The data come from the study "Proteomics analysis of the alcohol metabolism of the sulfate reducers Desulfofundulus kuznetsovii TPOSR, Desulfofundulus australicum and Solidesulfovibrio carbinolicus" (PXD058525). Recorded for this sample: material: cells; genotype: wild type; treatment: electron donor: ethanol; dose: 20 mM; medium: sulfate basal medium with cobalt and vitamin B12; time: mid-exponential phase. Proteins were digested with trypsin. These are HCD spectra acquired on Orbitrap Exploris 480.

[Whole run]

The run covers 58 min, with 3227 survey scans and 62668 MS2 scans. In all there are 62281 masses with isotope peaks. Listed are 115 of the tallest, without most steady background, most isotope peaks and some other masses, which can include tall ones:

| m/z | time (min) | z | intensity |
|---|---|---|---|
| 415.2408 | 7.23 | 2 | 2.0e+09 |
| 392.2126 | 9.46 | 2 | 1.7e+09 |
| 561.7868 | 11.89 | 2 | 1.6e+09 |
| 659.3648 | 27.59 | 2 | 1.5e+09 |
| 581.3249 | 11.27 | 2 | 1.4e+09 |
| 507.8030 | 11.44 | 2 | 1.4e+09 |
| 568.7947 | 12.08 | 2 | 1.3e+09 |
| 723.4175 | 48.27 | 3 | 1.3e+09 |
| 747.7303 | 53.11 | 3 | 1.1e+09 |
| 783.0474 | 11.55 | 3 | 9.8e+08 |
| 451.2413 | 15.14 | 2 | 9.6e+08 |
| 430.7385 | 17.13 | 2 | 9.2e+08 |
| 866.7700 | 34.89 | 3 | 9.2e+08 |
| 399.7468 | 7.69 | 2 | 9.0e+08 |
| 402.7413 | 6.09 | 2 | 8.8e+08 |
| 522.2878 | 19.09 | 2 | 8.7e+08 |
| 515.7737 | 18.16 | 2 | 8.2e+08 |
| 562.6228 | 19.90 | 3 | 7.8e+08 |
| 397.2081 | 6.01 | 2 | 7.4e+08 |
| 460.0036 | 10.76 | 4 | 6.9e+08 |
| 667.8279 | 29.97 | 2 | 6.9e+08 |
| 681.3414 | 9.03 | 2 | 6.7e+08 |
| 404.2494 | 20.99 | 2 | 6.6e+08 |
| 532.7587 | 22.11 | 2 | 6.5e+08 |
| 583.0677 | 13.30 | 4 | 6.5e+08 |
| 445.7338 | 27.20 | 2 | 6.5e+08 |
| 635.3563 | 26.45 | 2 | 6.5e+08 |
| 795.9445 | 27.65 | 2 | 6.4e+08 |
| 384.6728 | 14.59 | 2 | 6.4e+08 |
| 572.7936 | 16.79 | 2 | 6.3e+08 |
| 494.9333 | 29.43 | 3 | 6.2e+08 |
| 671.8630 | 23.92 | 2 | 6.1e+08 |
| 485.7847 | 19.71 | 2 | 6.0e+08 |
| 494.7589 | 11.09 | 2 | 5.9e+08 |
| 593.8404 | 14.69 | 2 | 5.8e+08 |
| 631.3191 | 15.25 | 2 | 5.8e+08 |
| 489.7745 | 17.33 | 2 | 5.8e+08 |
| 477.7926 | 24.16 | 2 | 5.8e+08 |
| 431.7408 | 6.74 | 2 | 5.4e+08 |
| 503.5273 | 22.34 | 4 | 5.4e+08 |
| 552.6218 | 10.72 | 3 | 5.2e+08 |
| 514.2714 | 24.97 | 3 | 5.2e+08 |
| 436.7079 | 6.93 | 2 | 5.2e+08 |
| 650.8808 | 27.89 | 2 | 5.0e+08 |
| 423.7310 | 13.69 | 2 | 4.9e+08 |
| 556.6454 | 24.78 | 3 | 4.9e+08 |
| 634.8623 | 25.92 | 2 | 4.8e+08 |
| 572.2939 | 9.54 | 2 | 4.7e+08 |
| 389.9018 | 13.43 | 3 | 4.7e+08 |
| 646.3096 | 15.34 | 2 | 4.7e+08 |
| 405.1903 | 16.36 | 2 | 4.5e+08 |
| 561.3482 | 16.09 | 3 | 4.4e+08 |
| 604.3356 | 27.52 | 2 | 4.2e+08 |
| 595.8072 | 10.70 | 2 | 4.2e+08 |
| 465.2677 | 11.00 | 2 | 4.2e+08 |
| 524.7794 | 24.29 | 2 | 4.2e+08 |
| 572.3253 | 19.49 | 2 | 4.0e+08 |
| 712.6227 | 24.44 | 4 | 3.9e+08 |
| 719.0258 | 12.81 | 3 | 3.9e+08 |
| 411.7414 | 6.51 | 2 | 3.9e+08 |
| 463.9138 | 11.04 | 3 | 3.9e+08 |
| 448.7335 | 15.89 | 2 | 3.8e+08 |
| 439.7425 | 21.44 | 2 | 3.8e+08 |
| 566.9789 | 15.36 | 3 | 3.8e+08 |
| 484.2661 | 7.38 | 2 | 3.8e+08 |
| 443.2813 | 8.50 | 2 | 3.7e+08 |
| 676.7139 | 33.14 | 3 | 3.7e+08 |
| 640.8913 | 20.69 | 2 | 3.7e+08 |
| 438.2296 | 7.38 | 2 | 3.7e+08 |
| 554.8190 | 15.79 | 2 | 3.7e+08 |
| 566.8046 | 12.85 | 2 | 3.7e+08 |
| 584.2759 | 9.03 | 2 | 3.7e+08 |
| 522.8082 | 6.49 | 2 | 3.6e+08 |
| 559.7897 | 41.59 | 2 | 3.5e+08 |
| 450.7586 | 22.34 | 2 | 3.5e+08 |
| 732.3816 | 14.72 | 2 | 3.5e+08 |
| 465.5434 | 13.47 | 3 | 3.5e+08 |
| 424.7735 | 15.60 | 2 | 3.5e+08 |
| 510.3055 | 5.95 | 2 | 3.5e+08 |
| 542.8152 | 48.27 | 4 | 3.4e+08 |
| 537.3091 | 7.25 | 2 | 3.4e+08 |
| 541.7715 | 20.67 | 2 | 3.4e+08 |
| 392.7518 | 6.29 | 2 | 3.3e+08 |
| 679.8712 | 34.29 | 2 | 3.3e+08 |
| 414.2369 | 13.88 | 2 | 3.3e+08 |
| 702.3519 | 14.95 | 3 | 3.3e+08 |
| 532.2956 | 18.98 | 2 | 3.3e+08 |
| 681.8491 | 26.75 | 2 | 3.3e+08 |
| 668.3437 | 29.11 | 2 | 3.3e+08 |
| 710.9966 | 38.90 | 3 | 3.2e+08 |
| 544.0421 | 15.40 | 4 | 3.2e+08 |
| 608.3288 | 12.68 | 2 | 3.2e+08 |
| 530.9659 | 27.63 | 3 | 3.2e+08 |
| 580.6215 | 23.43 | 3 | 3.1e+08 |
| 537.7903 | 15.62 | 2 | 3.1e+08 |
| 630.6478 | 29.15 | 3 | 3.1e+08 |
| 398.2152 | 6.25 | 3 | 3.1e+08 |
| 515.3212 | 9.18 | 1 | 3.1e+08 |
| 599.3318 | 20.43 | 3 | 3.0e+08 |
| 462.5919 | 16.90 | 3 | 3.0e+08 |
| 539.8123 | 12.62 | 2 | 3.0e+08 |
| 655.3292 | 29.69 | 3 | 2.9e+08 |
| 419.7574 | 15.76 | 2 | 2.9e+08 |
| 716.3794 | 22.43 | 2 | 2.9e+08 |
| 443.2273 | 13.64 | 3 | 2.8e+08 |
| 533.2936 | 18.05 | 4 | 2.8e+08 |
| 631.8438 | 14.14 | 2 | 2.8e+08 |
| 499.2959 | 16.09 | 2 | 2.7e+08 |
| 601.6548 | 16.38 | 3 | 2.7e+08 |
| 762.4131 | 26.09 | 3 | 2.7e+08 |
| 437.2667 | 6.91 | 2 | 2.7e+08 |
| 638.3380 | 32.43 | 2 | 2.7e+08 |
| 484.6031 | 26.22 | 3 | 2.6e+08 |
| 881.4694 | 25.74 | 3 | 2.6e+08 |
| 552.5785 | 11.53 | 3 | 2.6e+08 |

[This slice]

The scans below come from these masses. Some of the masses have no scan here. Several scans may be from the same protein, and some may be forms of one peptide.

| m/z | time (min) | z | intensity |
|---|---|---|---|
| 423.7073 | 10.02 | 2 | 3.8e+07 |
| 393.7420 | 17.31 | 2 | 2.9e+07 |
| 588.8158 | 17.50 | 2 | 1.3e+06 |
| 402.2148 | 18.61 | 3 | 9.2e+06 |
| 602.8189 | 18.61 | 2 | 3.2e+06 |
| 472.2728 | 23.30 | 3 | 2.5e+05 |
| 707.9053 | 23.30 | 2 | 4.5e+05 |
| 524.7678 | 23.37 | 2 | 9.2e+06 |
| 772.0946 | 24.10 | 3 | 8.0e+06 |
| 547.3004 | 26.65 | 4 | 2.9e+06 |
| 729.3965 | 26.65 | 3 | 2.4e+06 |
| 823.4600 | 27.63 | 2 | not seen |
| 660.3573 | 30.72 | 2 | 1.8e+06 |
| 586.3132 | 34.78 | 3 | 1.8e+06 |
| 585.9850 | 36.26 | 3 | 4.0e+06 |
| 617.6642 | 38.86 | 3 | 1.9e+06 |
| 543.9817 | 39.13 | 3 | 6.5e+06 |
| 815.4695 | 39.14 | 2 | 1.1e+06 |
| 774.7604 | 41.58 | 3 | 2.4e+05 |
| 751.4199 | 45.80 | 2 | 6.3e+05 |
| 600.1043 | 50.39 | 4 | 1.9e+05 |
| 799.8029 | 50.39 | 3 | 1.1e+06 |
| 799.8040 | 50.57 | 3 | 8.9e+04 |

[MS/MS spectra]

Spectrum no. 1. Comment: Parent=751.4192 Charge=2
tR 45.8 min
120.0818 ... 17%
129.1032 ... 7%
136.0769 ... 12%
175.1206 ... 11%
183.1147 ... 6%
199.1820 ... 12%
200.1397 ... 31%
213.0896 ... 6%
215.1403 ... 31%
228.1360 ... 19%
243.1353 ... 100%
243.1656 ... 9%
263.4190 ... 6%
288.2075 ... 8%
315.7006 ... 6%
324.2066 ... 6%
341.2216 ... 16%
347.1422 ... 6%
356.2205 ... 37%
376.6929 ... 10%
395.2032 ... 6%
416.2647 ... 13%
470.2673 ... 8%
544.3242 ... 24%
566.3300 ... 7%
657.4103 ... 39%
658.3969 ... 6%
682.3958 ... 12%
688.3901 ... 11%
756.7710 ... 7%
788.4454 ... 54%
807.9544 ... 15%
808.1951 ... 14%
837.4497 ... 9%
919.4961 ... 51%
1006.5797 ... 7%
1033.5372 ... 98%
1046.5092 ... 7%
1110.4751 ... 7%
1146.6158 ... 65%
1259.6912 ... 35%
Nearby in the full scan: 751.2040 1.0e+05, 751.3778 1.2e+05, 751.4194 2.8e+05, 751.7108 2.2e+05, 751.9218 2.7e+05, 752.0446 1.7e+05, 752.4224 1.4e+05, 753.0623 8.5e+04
Rank 1: IEILNMMLQGALR (99%)
Peak annotations:
y1 +R 175.1206
y2 +L 288.2075
y4 +GA 416.2647
y5 +Q 544.3242
y6 +L 657.4103
y7 +M 788.4454
y8 +M 919.4961
y9 +N 1033.5372
y10 +L 1146.6158
y11 +I 1259.6912
b2 +IE 243.1353
b3 +I 356.2205
b5-NH3 566.3300
a2 215.1403
internal-LN-CO 200.1397
internal-LN 228.1360
internal-ILN 341.2216
internal-EILN 470.2673

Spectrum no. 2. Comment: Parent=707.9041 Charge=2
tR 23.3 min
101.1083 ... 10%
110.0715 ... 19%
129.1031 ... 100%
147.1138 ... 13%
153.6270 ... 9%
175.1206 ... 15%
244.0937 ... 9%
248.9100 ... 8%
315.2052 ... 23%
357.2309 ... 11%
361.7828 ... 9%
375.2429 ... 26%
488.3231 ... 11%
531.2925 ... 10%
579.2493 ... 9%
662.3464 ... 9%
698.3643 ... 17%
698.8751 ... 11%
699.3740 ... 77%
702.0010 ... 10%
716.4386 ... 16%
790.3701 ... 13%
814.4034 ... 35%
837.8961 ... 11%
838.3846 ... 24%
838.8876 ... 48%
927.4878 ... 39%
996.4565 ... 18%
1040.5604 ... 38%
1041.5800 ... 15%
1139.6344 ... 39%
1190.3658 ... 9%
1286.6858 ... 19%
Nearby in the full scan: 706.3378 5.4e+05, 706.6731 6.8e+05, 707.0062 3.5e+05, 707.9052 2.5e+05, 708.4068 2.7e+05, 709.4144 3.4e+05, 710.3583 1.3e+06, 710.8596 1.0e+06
Rank 1: KFVILDPEASPAK (99%)
Peak annotations:
y1 +K 147.1138
y3 +PA 315.2052
y7 699.3740
y8 +D 814.4034
y9 +L 927.4878
y10 +I 1040.5604
y11 +V 1139.6344
y12 +F 1286.6858
b3 +KFV 375.2429
b4 +I 488.3231
b6 +LD 716.4386
y1-H2O 129.1031
b3-H2O 357.2309
a1 101.1083

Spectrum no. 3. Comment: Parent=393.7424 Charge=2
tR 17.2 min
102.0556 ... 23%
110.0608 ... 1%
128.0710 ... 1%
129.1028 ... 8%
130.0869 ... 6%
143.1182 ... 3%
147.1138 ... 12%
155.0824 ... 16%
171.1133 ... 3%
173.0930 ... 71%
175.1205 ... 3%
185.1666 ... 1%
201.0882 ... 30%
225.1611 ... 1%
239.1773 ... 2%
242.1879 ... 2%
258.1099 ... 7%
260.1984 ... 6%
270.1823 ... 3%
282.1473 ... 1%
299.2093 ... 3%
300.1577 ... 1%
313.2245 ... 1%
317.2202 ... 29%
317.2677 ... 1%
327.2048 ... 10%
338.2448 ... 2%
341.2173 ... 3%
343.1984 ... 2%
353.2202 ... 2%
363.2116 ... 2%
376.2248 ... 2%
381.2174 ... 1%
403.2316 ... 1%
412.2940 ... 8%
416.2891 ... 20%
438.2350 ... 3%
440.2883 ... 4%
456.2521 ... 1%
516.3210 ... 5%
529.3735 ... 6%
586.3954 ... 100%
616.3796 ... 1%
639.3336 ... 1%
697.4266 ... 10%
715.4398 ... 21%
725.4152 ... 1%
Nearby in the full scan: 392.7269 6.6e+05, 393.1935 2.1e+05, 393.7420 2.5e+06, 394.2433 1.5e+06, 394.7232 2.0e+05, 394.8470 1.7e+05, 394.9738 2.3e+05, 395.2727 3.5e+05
Rank 1: AEGLVGLK (99%)
Peak annotations:
y1 +K 147.1138
y2 +L 260.1984
y3 +G 317.2202
y4 +V 416.2891
y5 +L 529.3735
y6 +G 586.3954
y7 +E 715.4398
b2 +AE 201.0882
b3 +G 258.1099
y1-H2O 129.1028
y1-NH3 130.0869
y2-H2O 242.1879
y3-H2O 299.2093
y7-H2O 697.4266
a2 173.0930
internal-GL-CO 143.1182
internal-GL 171.1133
internal-GLV 270.1823
internal-EGL-H2O 282.1473
internal-EGL 300.1577
internal-GLVG 327.2048
imm E 102.0556

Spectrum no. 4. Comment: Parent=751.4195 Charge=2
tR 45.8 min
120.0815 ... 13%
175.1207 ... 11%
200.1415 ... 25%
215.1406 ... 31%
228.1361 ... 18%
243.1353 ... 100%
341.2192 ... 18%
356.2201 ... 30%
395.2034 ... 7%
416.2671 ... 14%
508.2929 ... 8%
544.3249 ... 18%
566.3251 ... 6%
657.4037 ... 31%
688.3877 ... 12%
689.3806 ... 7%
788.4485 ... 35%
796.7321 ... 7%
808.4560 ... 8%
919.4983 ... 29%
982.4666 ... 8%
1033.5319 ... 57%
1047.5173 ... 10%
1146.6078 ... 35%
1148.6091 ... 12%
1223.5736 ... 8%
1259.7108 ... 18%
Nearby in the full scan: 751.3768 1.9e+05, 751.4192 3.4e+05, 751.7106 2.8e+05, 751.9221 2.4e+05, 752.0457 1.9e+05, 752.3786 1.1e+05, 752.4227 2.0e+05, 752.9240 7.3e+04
Same precursor as scan 1 and at about the same time. Shared peaks include scan 1's y4, y5, y6, y7, y8, y9, y10 and y11.
Rank 1: IEILNMMLQGALR (99%)
Peak annotations:
y1 +R 175.1207
y4 +GAL 416.2671
y5 +Q 544.3249
y6 +L 657.4037
y7 +M 788.4485
y8 +M 919.4983
y9 +N 1033.5319
y10 +L 1146.6078
y11 +I 1259.7108
b2 +IE 243.1353
b3 +I 356.2201
b5-NH3 566.3251
a2 215.1406
internal-LN-CO 200.1415
internal-LN 228.1361
internal-ILN 341.2192

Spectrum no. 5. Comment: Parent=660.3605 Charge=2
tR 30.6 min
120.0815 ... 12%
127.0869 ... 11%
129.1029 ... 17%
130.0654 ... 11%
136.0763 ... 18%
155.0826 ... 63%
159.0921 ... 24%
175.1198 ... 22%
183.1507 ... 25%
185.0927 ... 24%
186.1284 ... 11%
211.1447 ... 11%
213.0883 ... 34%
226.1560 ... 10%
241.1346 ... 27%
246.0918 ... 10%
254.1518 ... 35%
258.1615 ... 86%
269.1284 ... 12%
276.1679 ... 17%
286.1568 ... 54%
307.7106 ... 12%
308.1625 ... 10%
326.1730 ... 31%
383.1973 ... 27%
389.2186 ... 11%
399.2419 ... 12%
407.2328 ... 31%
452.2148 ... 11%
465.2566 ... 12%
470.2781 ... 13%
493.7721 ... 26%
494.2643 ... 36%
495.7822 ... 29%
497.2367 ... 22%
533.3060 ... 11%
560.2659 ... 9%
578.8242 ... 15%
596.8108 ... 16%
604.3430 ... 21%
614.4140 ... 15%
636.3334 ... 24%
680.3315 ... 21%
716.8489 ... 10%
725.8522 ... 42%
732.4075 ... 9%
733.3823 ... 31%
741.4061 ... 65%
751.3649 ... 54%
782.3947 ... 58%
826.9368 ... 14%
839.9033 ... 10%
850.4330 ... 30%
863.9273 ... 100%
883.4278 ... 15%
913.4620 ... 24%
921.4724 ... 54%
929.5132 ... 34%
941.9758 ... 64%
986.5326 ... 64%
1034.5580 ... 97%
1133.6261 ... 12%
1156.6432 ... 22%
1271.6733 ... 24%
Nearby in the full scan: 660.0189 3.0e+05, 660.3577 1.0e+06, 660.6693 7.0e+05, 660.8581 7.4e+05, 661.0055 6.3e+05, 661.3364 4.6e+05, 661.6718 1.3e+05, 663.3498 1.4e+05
Rank 1: WVLAVAADSPYK (99%)
Peak annotations:
y3 +PYK 407.2328
y4 +S 494.2643
y6 +AD 680.3315
y7 +A 751.3649
y8 +V 850.4330
y9 +A 921.4724
y10 +L 1034.5580
y11 +V 1133.6261
b2 +WV 286.1568
b3 +L 399.2419
b4 +A 470.2781
y1-H2O 129.1029
y3-H2O 389.2186
a2 258.1615
imm Y 136.0763
imm W 159.0921

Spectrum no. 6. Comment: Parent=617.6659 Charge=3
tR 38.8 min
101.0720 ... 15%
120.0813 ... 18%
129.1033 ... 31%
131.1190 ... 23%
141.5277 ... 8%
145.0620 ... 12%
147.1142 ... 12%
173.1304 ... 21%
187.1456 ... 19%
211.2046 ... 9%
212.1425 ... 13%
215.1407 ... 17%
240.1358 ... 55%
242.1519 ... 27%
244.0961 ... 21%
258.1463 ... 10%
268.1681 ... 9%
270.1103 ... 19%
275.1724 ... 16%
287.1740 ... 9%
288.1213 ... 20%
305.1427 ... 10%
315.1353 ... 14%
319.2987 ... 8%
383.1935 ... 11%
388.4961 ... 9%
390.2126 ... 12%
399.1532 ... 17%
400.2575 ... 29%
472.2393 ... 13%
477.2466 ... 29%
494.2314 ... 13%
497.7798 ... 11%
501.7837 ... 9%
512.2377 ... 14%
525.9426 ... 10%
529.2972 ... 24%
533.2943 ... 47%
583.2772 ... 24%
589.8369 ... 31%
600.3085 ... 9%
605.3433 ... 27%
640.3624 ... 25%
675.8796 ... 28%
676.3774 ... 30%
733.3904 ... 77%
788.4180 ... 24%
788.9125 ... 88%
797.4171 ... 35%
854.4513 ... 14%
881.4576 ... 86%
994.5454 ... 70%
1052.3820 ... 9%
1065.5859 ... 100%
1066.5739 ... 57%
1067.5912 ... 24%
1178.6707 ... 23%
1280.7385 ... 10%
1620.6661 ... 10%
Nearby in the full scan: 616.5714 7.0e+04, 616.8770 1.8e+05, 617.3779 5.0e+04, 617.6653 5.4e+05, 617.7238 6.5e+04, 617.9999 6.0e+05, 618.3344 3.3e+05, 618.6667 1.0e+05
Rank 1: GSLQDATIALFEKSGWK (99%)
Peak annotations:
y1 +K 147.1142
y3 +GW 390.2126
y4 +S 477.2466
y5 +K 605.3433
y7 +FE 881.4576
y8 +L 994.5454
y8(2+) 497.7798
y9 +A 1065.5859
y9(2+) 533.2943
y10 +I 1178.6707
y10(2+) 589.8369
y11(2+) +T 640.3624
y12(2+) +A 675.8796
y13(2+) +D 733.3904
y14(2+) +Q 797.4171
b2 +GS 145.0620
b3 +L 258.1463
y1-H2O 129.1033
y14-H2O(2+) 788.4180
y14-NH3(2+) 788.9125
b3-H2O 240.1358
internal-TI-CO 187.1456
internal-TI 215.1407
internal-LQ 242.1519
internal-QD 244.0961
internal-DAT-H2O 270.1103
internal-DAT 288.1213
internal-QDA 315.1353
imm Q 101.0720
imm F 120.0813
y12(2+) 13C 676.3774

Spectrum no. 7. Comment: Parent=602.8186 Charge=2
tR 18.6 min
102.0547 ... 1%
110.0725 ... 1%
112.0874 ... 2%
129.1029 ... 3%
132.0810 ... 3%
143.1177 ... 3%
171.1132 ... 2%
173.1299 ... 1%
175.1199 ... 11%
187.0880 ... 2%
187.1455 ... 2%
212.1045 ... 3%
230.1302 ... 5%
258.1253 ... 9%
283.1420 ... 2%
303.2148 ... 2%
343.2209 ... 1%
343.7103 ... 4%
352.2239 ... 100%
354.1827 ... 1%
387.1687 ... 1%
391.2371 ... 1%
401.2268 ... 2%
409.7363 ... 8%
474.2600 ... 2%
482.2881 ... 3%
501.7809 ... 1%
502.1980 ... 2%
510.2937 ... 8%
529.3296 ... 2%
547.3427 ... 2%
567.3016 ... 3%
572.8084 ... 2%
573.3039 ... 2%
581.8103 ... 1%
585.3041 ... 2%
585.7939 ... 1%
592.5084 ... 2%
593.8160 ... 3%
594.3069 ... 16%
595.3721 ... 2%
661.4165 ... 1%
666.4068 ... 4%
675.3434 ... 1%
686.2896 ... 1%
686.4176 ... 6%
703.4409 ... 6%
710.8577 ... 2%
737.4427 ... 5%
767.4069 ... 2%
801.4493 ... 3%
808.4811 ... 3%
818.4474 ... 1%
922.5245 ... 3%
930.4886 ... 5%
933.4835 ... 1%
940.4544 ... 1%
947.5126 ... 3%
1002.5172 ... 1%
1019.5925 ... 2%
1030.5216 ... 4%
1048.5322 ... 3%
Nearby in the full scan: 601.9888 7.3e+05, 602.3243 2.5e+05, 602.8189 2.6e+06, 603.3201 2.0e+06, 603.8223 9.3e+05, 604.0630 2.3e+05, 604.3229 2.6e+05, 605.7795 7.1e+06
Rank 1: AWEDPFKRR (98%)
Peak annotations:
y1 +R 175.1199
y5 703.4409
y5(2+) 352.2239
y6(2+) +D 409.7363
y7 +E 947.5126
y7(2+) 474.2600
y8(2+) +W 567.3016
b2 +AW 258.1253
b3 +E 387.1687
b4 +D 502.1980
b8 1030.5216
y5-NH3 686.4176
y5-NH3(2+) 343.7103
y6-NH3 801.4493
y6-NH3(2+) 401.2268
y7-NH3 930.4886
a2 230.1302
a8 1002.5172
prec-H2O(2+) 593.8160
prec-NH3(2+) 594.3069
internal-PFKR 529.3296
imm E 102.0547
imm R-NH3 112.0874

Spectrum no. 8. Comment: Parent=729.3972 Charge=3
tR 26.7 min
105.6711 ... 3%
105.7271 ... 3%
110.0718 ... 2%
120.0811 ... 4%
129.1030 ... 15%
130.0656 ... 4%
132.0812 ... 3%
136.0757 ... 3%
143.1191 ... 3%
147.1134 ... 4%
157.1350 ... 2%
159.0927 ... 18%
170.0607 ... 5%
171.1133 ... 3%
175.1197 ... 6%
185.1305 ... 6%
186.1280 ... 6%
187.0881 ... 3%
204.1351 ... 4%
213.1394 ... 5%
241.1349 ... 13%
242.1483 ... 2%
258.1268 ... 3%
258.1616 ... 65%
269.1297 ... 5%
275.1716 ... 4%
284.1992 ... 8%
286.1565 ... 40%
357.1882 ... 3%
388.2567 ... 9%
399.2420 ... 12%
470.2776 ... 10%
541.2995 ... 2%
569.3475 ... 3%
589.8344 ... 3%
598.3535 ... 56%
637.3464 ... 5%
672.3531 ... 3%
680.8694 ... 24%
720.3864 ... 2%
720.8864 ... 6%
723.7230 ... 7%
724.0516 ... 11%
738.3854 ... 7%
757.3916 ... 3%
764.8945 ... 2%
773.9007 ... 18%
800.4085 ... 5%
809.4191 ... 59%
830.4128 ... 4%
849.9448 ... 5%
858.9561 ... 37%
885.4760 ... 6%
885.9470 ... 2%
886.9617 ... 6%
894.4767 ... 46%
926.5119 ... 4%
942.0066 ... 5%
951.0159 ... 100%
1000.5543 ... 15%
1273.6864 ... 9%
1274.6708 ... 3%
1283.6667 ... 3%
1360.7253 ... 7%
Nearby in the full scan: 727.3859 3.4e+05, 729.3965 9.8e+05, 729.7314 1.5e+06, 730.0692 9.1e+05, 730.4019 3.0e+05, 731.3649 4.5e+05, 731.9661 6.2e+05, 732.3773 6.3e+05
Against scan 5, the neutral mass is about 866.46 Da heavier. Recurring here: scan 5's b2, b3 and b4. Moved by the same mass: that scan's y3 to 1273.6864 (y11 here), y4 to 1360.7253 (y12 here).
Rank 1: WVLAVAADSPYKRPEDLAGK (99%)
Peak annotations:
y1 +K 147.1134
y2 +G 204.1351
y3 +A 275.1716
y4 +L 388.2567
y8 885.4760
y11 +PYK 1273.6864
y11(2+) 637.3464
y12 +S 1360.7253
y12(2+) 680.8694
y13(2+) +D 738.3854
y14(2+) +A 773.9007
y15(2+) +A 809.4191
y16(2+) +V 858.9561
y17(2+) +A 894.4767
y18(2+) +L 951.0159
y19(2+) +V 1000.5543
b2 +WV 286.1565
b3 +L 399.2420
b4 +A 470.2776
b5 +V 569.3475
y1-H2O 129.1030
y12-NH3(2+) 672.3531
y14-H2O(2+) 764.8945
y15-H2O(2+) 800.4085
y16-H2O(2+) 849.9448
y17-NH3(2+) 885.9470
y18-H2O(2+) 942.0066
b12-H2O 1283.6667
b13-H2O(2+) 720.3864
b13-NH3(2+) 720.8864
a2 258.1616
prec-NH3(3+) 723.7230
internal-AV-CO 143.1191
internal-LA-CO 157.1350
internal-AV 171.1133
internal-LA 185.1305
internal-VLA 284.1992
imm Y 136.0757
imm W 159.0927
prec-NH3(3+) 13C 724.0516

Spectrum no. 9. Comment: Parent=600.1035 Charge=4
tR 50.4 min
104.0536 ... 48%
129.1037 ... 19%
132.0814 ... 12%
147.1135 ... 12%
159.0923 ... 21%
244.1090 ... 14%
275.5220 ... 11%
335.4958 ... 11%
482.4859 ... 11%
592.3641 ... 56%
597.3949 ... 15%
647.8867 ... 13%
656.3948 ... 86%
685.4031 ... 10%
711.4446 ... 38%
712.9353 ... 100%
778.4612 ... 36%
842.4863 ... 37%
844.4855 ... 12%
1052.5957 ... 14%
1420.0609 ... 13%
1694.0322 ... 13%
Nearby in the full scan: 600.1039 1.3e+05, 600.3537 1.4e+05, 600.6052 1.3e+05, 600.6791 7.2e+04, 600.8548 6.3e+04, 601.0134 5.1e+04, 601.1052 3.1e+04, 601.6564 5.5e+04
Rank 1: KIEILNMMLQGALRAEGLVGLK (90%)
Peak annotations:
y1 +K 147.1135
y12(2+) 592.3641
y13(2+) +Q 656.3948
y14(2+) +L 712.9353
y15(2+) +M 778.4612
b5 597.3949
b6 +N 711.4446
b7 +M 842.4863
y1-H2O 129.1037
y13-NH3(2+) 647.8867
imm M 104.0536

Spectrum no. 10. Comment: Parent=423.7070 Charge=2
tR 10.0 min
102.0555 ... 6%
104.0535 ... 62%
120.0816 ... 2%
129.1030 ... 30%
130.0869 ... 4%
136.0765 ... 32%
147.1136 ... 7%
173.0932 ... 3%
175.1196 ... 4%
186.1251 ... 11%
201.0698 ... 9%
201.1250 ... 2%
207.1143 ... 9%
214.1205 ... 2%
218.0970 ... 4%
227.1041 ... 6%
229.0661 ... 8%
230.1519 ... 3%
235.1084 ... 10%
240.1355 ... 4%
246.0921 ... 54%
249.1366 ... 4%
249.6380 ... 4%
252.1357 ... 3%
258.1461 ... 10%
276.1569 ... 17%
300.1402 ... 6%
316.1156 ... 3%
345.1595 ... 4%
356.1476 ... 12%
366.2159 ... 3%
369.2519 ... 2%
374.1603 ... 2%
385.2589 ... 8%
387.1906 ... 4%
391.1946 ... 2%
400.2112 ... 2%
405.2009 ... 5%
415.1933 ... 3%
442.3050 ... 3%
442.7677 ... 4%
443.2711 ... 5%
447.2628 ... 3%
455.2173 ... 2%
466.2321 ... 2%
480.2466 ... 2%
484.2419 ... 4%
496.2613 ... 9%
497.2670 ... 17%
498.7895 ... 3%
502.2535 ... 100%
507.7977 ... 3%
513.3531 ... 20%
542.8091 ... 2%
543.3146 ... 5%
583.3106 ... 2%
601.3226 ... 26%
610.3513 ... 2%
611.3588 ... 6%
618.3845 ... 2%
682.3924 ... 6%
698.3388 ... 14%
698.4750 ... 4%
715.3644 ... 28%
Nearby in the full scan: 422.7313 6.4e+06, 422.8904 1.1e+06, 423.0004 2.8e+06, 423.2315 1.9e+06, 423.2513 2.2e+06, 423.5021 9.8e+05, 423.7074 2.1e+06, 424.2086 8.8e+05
Rank 1: MNVPEEK (99%)
Peak annotations:
y1 +K 147.1136
y2 +E 276.1569
y3 +E 405.2009
y4 +P 502.2535
y5 +V 601.3226
y6 +N 715.3644
b2 +MN 246.0921
b3 +V 345.1595
y1-H2O 129.1030
y1-NH3 130.0869
y2-H2O 258.1461
y3-H2O 387.1906
y4-H2O 484.2419
y5-H2O 583.3106
y6-NH3 698.3388
b2-NH3 229.0661
a2 218.0970
prec-NH3(2+) 415.1933
internal-NV-CO 186.1251
internal-NV 214.1205
internal-PE 227.1041
internal-PEE 356.1476
internal-VPEE 455.2173
imm E 102.0555
imm M 104.0535

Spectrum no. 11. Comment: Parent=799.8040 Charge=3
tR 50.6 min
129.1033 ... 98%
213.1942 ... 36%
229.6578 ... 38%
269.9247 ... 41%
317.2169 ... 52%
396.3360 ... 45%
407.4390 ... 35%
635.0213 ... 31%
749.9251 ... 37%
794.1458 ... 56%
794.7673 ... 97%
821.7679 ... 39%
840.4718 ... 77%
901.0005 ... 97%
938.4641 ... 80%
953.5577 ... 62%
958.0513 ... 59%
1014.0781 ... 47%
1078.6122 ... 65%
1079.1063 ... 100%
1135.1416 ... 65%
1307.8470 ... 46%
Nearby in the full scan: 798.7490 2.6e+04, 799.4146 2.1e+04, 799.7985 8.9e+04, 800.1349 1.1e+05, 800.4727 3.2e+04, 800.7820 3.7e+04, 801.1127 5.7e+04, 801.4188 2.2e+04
Rank 1: KIEILNMMLQGALRAEGLVGLK (60%)
Peak annotations:
y3 +GLK 317.2169
y17(2+) 901.0005
y19(2+) +IL 1014.0781
y20(2+) +E 1078.6122
y21(2+) +I 1135.1416
y1-H2O 129.1033
y20(2+) 13C 1079.1063

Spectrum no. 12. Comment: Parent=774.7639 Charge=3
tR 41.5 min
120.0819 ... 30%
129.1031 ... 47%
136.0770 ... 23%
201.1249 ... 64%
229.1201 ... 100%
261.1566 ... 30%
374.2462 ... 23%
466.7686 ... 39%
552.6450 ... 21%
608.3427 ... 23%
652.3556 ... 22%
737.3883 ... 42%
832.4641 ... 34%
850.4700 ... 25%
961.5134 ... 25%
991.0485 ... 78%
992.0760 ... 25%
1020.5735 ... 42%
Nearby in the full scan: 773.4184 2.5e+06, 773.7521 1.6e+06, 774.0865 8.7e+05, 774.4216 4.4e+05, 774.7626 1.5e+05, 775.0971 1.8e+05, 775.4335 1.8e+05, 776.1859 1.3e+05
Rank 1: DLIPKLHDLGAEGIIEYALNK (90%)
Peak annotations:
y2 +NK 261.1566
y3 +L 374.2462
y5 +YA 608.3427
y6 +E 737.3883
y7 +I 850.4700
y9 +GI 1020.5735
y18(2+) 991.0485
b2 +DL 229.1201
b8(2+) 466.7686
y1-H2O 129.1031
y7-H2O 832.4641
a2 201.1249
imm Y 136.0770

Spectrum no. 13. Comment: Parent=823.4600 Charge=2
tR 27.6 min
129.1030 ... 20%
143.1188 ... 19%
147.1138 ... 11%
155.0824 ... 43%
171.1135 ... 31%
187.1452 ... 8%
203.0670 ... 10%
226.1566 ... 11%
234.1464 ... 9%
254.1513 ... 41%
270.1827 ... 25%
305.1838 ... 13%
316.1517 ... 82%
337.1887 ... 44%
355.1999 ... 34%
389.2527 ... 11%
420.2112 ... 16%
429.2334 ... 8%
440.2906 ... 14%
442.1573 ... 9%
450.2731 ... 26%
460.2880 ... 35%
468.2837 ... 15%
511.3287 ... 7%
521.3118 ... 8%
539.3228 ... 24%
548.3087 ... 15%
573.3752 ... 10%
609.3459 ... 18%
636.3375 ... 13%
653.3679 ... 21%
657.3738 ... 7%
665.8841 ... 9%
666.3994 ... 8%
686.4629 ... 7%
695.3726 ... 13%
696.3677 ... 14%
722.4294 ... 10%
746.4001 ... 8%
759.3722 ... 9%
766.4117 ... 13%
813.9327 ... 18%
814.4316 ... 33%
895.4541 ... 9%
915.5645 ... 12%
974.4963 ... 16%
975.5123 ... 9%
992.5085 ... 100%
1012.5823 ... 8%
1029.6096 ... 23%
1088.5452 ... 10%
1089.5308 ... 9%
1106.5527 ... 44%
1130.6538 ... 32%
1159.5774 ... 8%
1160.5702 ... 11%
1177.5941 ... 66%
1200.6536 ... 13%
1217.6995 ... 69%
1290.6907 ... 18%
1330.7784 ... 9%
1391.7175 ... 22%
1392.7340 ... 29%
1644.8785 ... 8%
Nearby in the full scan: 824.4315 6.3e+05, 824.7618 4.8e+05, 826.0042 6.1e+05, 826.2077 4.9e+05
Rank 1: SDLLSTNTQLIANKK (90%)
Peak annotations:
y1 +K 147.1138
y3 +NK 389.2527
y4 +A 460.2880
y5 +I 573.3752
y6 +L 686.4629
y8 +TQ 915.5645
y9 +N 1029.6096
y10 +T 1130.6538
y11 +S 1217.6995
y11(2+) 609.3459
y12 +L 1330.7784
y12(2+) 665.8841
y13(2+) +L 722.4294
b2 +SD 203.0670
b3 +L 316.1517
b4 +L 429.2334
y1-H2O 129.1030
y9-NH3 1012.5823
y11-NH3 1200.6536
y12-NH3(2+) 657.3738

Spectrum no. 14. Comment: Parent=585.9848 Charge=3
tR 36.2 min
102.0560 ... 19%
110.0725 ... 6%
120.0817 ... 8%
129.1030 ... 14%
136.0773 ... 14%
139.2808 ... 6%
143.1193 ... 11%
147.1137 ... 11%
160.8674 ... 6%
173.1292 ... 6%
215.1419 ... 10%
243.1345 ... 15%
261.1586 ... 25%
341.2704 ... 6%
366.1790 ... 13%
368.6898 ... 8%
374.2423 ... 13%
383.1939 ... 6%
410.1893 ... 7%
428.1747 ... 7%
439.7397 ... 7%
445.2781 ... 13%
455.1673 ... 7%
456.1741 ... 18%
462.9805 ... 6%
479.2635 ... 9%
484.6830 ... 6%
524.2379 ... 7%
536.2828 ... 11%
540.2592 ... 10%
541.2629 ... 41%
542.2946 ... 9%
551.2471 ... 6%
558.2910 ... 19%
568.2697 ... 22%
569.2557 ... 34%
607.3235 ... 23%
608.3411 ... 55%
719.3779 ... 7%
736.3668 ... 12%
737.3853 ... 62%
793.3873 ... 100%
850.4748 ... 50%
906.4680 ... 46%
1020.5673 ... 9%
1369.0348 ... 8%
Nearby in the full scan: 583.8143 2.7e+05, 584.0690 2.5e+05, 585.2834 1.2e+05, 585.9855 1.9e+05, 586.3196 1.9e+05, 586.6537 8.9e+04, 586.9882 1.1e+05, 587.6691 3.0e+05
Against scan 12, the neutral mass is about 566.34 Da lighter. Recurring here: that scan's y2, y3, y5, y6, y7 and y9.
Rank 1: LHDLGAEGIIEYALNK (99%)
Peak annotations:
y1 +K 147.1137
y2 +N 261.1586
y3 +L 374.2423
y4 +A 445.2781
y5 +Y 608.3411
y6 +E 737.3853
y7 +I 850.4748
y9 +GI 1020.5673
b3 +LHD 366.1790
b4 +L 479.2635
b5 +G 536.2828
b6 +A 607.3235
b7 +E 736.3668
b7(2+) 368.6898
b8 +G 793.3873
b9 +I 906.4680
y1-H2O 129.1030
y6-H2O 719.3779
internal-IE-CO 215.1419
internal-IE 243.1345
imm E 102.0560
imm H 110.0725
imm Y 136.0773

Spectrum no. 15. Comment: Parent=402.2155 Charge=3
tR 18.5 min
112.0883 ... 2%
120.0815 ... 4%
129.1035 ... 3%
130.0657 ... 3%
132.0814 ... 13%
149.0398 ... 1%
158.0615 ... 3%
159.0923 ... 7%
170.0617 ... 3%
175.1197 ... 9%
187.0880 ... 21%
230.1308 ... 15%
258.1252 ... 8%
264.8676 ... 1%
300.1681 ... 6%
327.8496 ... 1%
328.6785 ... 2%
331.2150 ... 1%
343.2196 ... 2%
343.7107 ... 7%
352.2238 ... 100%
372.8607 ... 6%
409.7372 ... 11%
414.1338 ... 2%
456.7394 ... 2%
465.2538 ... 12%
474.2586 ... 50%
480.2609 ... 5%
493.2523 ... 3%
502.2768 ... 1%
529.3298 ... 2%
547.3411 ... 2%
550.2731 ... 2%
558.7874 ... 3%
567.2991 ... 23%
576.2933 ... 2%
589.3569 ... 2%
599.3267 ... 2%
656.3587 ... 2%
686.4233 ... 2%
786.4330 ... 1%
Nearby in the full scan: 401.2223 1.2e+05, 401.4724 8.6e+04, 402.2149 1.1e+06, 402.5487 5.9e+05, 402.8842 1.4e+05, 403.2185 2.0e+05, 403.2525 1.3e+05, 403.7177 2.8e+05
The same neutral mass as scan 7, in a different charge state and at about the same time. The peaks in common include that scan's b2, y1, y5(2+), y6(2+), y7(2+) and y8(2+).
Rank 1: AWEDPFKRR (99%)
Peak annotations:
y1 +R 175.1197
y5(2+) 352.2238
y6(2+) +D 409.7372
y7(2+) +E 474.2586
y8(2+) +W 567.2991
b2 +AW 258.1252
y4-NH3 589.3569
y5-NH3(2+) 343.7107
y7-H2O(2+) 465.2538
y8-NH3(2+) 558.7874
a2 230.1308
internal-PFKR 529.3298
imm R-NH3 112.0883
imm F 120.0815
imm W 159.0923

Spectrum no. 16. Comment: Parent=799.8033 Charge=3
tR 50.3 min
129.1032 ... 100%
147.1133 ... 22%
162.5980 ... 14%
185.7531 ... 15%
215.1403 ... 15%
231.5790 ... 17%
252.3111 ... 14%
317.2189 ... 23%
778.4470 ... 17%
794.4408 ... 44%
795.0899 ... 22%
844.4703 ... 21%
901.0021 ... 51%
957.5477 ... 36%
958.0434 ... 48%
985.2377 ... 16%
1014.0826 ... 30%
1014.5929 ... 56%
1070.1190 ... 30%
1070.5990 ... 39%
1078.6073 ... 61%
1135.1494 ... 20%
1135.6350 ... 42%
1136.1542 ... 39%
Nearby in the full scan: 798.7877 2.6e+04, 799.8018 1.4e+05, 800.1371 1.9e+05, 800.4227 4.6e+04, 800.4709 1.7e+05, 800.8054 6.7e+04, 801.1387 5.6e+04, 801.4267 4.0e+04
Rank 1: KIEILNMMLQGALRAEGLVGLK (90%)
Peak annotations:
y1 +K 147.1133
y3 +GL 317.2189
y15(2+) 778.4470
y17(2+) +NM 901.0021
y18(2+) +L 957.5477
y19(2+) +I 1014.0826
y20(2+) +E 1078.6073
y21(2+) +I 1135.1494
y1-H2O 129.1032
y18(2+) 13C 958.0434
y19(2+) 13C 1014.5929

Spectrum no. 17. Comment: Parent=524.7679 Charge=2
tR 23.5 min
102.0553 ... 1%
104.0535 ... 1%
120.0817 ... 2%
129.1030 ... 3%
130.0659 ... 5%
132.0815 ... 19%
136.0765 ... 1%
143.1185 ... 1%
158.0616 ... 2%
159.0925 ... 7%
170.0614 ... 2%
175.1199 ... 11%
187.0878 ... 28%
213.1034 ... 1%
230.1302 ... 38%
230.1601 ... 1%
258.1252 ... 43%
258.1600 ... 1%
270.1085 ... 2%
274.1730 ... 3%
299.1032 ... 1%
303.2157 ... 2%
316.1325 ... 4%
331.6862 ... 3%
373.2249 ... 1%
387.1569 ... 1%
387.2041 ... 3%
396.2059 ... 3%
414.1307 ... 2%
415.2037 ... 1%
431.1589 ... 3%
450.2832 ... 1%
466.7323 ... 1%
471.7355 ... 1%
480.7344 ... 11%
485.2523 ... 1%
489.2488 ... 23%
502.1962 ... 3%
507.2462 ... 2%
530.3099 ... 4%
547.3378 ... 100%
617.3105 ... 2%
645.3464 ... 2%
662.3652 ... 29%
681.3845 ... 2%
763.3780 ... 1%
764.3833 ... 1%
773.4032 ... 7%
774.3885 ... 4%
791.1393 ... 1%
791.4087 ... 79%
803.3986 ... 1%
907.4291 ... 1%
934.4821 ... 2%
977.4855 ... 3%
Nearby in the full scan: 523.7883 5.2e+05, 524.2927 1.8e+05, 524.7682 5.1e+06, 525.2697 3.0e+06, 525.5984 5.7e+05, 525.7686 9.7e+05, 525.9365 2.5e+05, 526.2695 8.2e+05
Relative to scan 7, the neutral mass is about 156.10 Da lighter. The peaks in common include that scan's b2, b4 and y1. Shifted by that mass, divided by the ion's charge: scan 7's y5 to 547.3378 (y4 here), y5(2+) to 274.1730 (y4(2+) here), y6(2+) to 331.6862 (y5(2+) here), y7 to 791.4087 (y6 here), y7(2+) to 396.2059 (y6(2+) here).
Rank 1: AWEDPFKR (99%)
Peak annotations:
y1 +R 175.1199
y2 +K 303.2157
y3 +F 450.2832
y4 +P 547.3378
y4(2+) 274.1730
y5 +D 662.3652
y5(2+) 331.6862
y6 +E 791.4087
y6(2+) 396.2059
y7 +W 977.4855
y7(2+) 489.2488
b2 +AW 258.1252
b4 +ED 502.1962
y4-NH3 530.3099
y6-H2O 773.4032
y6-NH3 774.3885
y6-H2O(2+) 387.2041
y7-NH3(2+) 480.7344
a2 230.1302
internal-WE 316.1325
internal-PFK 373.2249
internal-WED 431.1589
imm E 102.0553
imm F 120.0817
imm W 159.0925

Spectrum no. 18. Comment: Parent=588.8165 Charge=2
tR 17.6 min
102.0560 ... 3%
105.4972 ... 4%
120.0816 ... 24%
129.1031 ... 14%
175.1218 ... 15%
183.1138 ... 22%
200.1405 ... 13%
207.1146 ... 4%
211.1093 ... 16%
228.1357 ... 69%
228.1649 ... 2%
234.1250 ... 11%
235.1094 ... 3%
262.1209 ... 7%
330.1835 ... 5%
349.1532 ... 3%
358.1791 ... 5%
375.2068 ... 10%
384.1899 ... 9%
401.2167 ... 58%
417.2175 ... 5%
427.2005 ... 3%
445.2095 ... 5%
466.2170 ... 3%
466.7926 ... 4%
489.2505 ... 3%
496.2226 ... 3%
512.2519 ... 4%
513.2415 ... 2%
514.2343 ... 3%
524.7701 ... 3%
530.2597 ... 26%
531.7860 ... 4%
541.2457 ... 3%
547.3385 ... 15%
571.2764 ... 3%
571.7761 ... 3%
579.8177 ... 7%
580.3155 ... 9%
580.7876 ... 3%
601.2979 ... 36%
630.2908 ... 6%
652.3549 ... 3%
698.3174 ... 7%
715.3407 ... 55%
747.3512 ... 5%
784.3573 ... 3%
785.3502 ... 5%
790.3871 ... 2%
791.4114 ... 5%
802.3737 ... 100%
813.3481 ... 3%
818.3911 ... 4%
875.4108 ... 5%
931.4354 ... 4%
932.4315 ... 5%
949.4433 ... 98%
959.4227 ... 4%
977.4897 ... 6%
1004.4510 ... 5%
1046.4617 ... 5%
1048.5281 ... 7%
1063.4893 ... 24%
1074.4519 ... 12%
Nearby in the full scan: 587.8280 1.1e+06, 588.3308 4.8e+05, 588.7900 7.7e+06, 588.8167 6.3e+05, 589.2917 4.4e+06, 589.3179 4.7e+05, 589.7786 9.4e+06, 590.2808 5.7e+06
Against scan 17, this peptide measures about 128.10 Da heavier. The peaks in common include that scan's y1, y4, y6, y7 and y7(2+). Shifted by that mass: scan 17's b4 to 630.2908 (b5 here).
Rank 1: KAWEDPFKR (98%)
Peak annotations:
y1 +R 175.1218
y4 +PFK 547.3385
y6 +ED 791.4114
y7 +W 977.4897
y7(2+) 489.2505
y8 +A 1048.5281
y8(2+) 524.7701
b2 +KA 200.1405
b5 +WED 630.2908
b2-NH3 183.1138
prec-H2O(2+) 579.8177
imm E 102.0560
imm F 120.0816
prec-H2O(2+) 13C 580.3155
Probably mixed in: LNFSNAEPER, 2+, precursor 588.79. Ions: b2 228.1357, b3 375.2068, y3 401.2167, y4 530.2597, y5 601.2979, y6 715.3407, y7 802.3737, y8 949.4433, y9 1063.4893

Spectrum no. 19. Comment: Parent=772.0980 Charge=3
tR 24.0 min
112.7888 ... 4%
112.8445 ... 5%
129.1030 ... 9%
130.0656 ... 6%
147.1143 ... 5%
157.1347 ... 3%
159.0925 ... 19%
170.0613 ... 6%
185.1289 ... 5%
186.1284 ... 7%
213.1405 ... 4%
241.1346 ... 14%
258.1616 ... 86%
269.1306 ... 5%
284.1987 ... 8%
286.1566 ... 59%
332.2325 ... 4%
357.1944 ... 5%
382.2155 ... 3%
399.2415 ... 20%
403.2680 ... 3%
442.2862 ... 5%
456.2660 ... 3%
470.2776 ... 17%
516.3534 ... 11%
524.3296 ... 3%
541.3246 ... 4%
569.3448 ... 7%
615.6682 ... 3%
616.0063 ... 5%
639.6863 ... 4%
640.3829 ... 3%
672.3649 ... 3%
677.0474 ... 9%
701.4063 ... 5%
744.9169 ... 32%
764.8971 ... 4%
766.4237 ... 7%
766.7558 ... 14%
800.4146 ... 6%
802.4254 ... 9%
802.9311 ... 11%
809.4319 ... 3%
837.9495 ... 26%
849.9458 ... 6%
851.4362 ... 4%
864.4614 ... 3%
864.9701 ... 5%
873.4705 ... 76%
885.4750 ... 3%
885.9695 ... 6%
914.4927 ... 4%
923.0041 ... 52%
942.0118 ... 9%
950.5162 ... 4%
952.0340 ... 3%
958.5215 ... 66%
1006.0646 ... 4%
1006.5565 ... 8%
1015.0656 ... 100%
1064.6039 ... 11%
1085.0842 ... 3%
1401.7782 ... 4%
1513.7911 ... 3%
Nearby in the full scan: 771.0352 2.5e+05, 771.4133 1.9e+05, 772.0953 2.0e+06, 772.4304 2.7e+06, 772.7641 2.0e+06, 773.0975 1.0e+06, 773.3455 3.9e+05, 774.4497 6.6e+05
Relative to scan 8, this peptide measures about 128.10 Da heavier. The peaks in common include that scan's b2, b3, b4, b5 and y1. Shifted by that mass, divided by the ion's charge: scan 8's y2 to 332.2325 (y3 here), y3 to 403.2680 (y4 here), y4 to 516.3534 (y5 here), y11 to 1401.7782 (y12 here), y11(2+) to 701.4063 (y12(2+) here).
Rank 1: WVLAVAADSPYKRPEDLAGKK (99%)
Peak annotations:
y1 +K 147.1143
y3 +GK 332.2325
y4 +A 403.2680
y5 +L 516.3534
y12 1401.7782
y12(2+) 701.4063
y13(2+) +S 744.9169
y14(2+) +D 802.4254
y15(2+) +A 837.9495
y16(2+) +A 873.4705
y17(2+) +V 923.0041
y18(2+) +A 958.5215
y19(2+) +L 1015.0656
y19(3+) 677.0474
y20(2+) +V 1064.6039
b2 +WV 286.1566
b3 +L 399.2415
b4 +A 470.2776
b5 +V 569.3448
b6 +A 640.3829
y1-H2O 129.1030
y16-H2O(2+) 864.4614
y16-NH3(2+) 864.9701
y17-NH3(2+) 914.4927
y19-H2O(2+) 1006.0646
y19-NH3(2+) 1006.5565
a2 258.1616
a4 442.2862
prec-NH3(3+) 766.4237
internal-LA-CO 157.1347
internal-LA 185.1289
internal-VLA 284.1987
imm W 159.0925
prec-NH3(3+) 13C 766.7558
y14(2+) 13C 802.9311

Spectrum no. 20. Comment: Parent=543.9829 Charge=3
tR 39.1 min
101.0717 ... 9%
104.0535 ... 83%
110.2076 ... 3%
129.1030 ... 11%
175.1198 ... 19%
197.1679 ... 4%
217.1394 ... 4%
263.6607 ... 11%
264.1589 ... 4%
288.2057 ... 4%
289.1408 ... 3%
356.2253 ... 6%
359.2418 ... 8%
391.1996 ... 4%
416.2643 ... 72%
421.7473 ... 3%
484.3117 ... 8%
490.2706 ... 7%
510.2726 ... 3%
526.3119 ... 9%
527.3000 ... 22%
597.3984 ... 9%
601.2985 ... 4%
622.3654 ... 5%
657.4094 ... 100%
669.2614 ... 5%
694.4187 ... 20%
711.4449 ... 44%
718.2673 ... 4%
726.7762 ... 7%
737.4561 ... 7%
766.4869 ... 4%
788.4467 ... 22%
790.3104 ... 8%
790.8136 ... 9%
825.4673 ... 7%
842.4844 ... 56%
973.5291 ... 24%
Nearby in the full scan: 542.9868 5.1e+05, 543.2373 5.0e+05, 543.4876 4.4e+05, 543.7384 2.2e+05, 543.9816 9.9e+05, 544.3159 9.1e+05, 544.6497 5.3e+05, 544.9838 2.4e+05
Compared with scan 4, this peptide measures about 128.10 Da heavier. The peaks in common include that scan's y1, y4, y6 and y7. Shifted by that mass: that scan's b3 to 484.3117 (b4 here).
Rank 1: KIEILNMMLQGALR (99%)
Peak annotations:
y1 +R 175.1198
y2 +L 288.2057
y3 +A 359.2418
y4 +G 416.2643
y6 +LQ 657.4094
y7 +M 788.4467
b4 484.3117
b5 +L 597.3984
b6 +N 711.4449
b6(2+) 356.2253
b7 +M 842.4844
b7(2+) 421.7473
b8 +M 973.5291
y5-NH3 527.3000
b6-NH3 694.4187
b7-NH3 825.4673
imm Q 101.0717
imm M 104.0535

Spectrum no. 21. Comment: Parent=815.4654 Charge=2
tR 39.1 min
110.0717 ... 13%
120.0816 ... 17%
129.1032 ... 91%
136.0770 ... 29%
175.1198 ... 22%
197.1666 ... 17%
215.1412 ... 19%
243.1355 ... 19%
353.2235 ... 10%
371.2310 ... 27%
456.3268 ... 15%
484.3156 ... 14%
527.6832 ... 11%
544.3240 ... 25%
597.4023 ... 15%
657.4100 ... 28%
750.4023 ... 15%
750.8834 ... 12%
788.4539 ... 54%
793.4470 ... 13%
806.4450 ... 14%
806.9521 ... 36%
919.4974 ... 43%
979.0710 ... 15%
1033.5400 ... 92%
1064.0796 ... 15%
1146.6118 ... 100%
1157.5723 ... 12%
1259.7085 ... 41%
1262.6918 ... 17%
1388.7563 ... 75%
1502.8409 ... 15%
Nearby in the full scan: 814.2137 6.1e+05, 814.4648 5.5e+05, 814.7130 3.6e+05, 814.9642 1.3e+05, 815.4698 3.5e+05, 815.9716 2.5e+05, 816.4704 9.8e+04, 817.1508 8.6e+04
Same neutral mass as scan 20, at another charge and at about the same time. The peaks in common include scan 20's b4, b5, y1, y6 and y7.
Rank 1: KIEILNMMLQGALR (99%)
Peak annotations:
y1 +R 175.1198
y5 544.3240
y6 +L 657.4100
y7 +M 788.4539
y8 +M 919.4974
y9 +N 1033.5400
y10 +L 1146.6118
y11 +I 1259.7085
y12 +E 1388.7563
b3 +KIE 371.2310
b4 +I 484.3156
b5 +L 597.4023
b3-H2O 353.2235
prec-NH3(2+) 806.9521
internal-IE-CO 215.1412
internal-IE 243.1355

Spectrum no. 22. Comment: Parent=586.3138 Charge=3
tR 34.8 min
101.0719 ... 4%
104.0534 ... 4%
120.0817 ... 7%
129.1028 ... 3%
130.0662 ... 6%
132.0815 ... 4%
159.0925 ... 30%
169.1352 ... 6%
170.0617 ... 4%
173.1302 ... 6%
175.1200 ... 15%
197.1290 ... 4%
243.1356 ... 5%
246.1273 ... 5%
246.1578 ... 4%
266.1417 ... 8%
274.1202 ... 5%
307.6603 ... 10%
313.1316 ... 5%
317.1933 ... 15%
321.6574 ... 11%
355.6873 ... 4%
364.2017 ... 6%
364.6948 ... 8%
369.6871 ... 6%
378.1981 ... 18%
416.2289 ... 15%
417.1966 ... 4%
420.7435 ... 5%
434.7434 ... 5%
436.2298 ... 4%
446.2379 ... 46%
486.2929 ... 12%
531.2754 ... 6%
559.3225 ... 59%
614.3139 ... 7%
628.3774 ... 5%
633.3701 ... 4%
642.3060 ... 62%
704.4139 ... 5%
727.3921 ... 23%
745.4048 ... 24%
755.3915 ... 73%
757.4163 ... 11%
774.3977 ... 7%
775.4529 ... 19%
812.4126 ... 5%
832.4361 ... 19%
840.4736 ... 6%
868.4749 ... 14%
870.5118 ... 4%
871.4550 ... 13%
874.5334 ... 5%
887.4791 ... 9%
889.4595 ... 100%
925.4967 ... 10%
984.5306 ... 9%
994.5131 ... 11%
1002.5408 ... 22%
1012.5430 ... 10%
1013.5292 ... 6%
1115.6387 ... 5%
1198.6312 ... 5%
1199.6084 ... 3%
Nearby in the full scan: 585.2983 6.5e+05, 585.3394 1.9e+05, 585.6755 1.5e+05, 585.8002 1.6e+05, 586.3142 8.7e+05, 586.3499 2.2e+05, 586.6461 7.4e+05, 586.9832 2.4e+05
Rank 1: MREPQLLGSWLEAAR (99%)
Peak annotations:
y1 +R 175.1200
y2 +A 246.1578
y3 +A 317.1933
y4 +E 446.2379
y5 +L 559.3225
y6 +W 745.4048
y7 +S 832.4361
y8 +G 889.4595
y9 +L 1002.5408
y10 +L 1115.6387
b3 +MRE 417.1966
b5 +PQ 642.3060
b5(2+) 321.6574
b6 +L 755.3915
b6(2+) 378.1981
b7 +L 868.4749
b7(2+) 434.7434
b8 +G 925.4967
y6-H2O 727.3921
y6-H2O(2+) 364.2017
y6-NH3(2+) 364.6948
y8-H2O 871.4550
y8-H2O(2+) 436.2298
y9-H2O 984.5306
b6-NH3(2+) 369.6871
b9-H2O 994.5131
a5 614.3139
internal-LE 243.1356
internal-SW-CO 246.1273
internal-SW 274.1202
imm Q 101.0719
imm M 104.0534
imm W 159.0925
Probably mixed in: GDRVQAFIIEVLPSGR, 3+, precursor 586.33. Ions: y4 416.2289, y6 628.3774, b7 774.3977, y8 870.5118, b8 887.4791

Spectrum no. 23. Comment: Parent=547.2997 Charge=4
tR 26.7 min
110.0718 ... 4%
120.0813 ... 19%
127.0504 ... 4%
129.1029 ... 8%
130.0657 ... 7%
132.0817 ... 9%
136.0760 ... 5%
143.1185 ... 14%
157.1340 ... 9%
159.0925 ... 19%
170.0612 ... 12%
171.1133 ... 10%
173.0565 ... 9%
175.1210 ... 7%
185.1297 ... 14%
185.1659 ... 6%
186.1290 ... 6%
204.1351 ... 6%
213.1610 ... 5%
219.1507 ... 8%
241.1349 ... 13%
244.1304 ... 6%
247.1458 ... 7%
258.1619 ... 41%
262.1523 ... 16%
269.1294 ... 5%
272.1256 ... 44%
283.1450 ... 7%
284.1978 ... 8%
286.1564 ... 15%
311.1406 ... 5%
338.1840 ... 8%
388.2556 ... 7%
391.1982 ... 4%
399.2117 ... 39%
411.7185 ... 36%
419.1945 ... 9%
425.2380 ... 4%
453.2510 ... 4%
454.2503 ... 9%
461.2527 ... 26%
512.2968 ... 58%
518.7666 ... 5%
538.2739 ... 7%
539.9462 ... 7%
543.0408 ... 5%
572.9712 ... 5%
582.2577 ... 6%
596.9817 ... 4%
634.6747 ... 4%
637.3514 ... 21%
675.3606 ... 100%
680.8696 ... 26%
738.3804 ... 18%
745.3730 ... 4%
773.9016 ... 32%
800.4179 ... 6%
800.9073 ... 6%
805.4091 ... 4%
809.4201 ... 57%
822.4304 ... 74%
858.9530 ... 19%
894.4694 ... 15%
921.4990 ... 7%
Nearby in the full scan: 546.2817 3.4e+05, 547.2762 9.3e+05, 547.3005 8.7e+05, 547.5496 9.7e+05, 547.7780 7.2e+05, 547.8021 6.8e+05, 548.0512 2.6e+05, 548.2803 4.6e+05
The same neutral mass as scan 8, in a different charge state and at about the same time. Shared peaks include scan 8's y4, y11(2+), y12(2+), y13(2+), y14(2+), y15(2+), y16(2+) and y17(2+).
Rank 1: WVLAVAADSPYKRPEDLAGK (99%)
Peak annotations:
y2 +GK 204.1351
y4 +LA 388.2556
y11(2+) 637.3514
y11(3+) 425.2380
y12(2+) +S 680.8696
y12(3+) 454.2503
y13(2+) +D 738.3804
y14(2+) +A 773.9016
y15(2+) +A 809.4201
y15(3+) 539.9462
y16(2+) +V 858.9530
y16(3+) 572.9712
y17(2+) +A 894.4694
b2 +WV 286.1564
y1-H2O 129.1029
y15-H2O(2+) 800.4179
y15-NH3(2+) 800.9073
a2 258.1619
prec-NH3(4+) 543.0408
internal-VLA 284.1978
imm Y 136.0760
imm W 159.0925

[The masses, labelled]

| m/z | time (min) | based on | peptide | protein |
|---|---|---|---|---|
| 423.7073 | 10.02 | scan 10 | MNVPEEK | hisG |
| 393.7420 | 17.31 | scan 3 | AEGLVGLK | hisG |
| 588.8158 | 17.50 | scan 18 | KAWEDPFKR | hisG |
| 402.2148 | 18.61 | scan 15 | AWEDPFKRR | hisG |
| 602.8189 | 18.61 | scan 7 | AWEDPFKRR | hisG |
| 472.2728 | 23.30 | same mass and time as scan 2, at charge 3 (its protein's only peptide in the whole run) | KFVILDPEASPAK | Phosphate-starvation-inducible E family protein (A0A4P6HI60) (rests on one peptide) |
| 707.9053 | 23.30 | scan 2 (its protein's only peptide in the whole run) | KFVILDPEASPAK | Phosphate-starvation-inducible E family protein (A0A4P6HI60) (rests on one peptide) |
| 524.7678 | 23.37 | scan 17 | AWEDPFKR | hisG |
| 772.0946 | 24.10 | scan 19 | WVLAVAADSPYKRPEDLAGKK | hisG |
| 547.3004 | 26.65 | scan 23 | WVLAVAADSPYKRPEDLAGK | hisG |
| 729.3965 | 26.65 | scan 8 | WVLAVAADSPYKRPEDLAGK | hisG |
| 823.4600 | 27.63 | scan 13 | SDLLSTNTQLIANKK | hisG |
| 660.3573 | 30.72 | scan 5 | WVLAVAADSPYK | hisG |
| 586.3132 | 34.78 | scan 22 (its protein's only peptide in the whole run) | MREPQLLGSWLEAAR | 2TM domain-containing protein (A0A4P6HPN3) (rests on one peptide) |
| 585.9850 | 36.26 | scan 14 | LHDLGAEGIIEYALNK | hisG |
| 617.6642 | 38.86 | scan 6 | GSLQDATIALFEKSGWK | hisG |
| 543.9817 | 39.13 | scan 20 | KIEILNMMLQGALR | hisG |
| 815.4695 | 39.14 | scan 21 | KIEILNMMLQGALR | hisG |
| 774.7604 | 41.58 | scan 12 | DLIPKLHDLGAEGIIEYALNK | hisG |
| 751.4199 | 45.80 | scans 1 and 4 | IEILNMMLQGALR | hisG |
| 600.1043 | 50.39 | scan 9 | KIEILNMMLQGALRAEGLVGLK | hisG |
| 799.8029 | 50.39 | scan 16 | KIEILNMMLQGALRAEGLVGLK | hisG |
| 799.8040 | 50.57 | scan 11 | KIEILNMMLQGALRAEGLVGLK (uncertain) | hisG, if the peptide is right |

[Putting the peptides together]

- Scans 1, 3, 4, 5, 6, 7, 8, 9, 10, 12, 13, 14, 15, 16, 17, 18, 19, 20, 21 and 23: 15 peptides of ATP phosphoribosyltransferase (hisG, A0A4P6HH31, Solidesulfovibrio carbinolicus). These scans cover residues 14-30, 101-121, 181-233 and 271-291 of its 293 residues. Scan 11 may belong here too.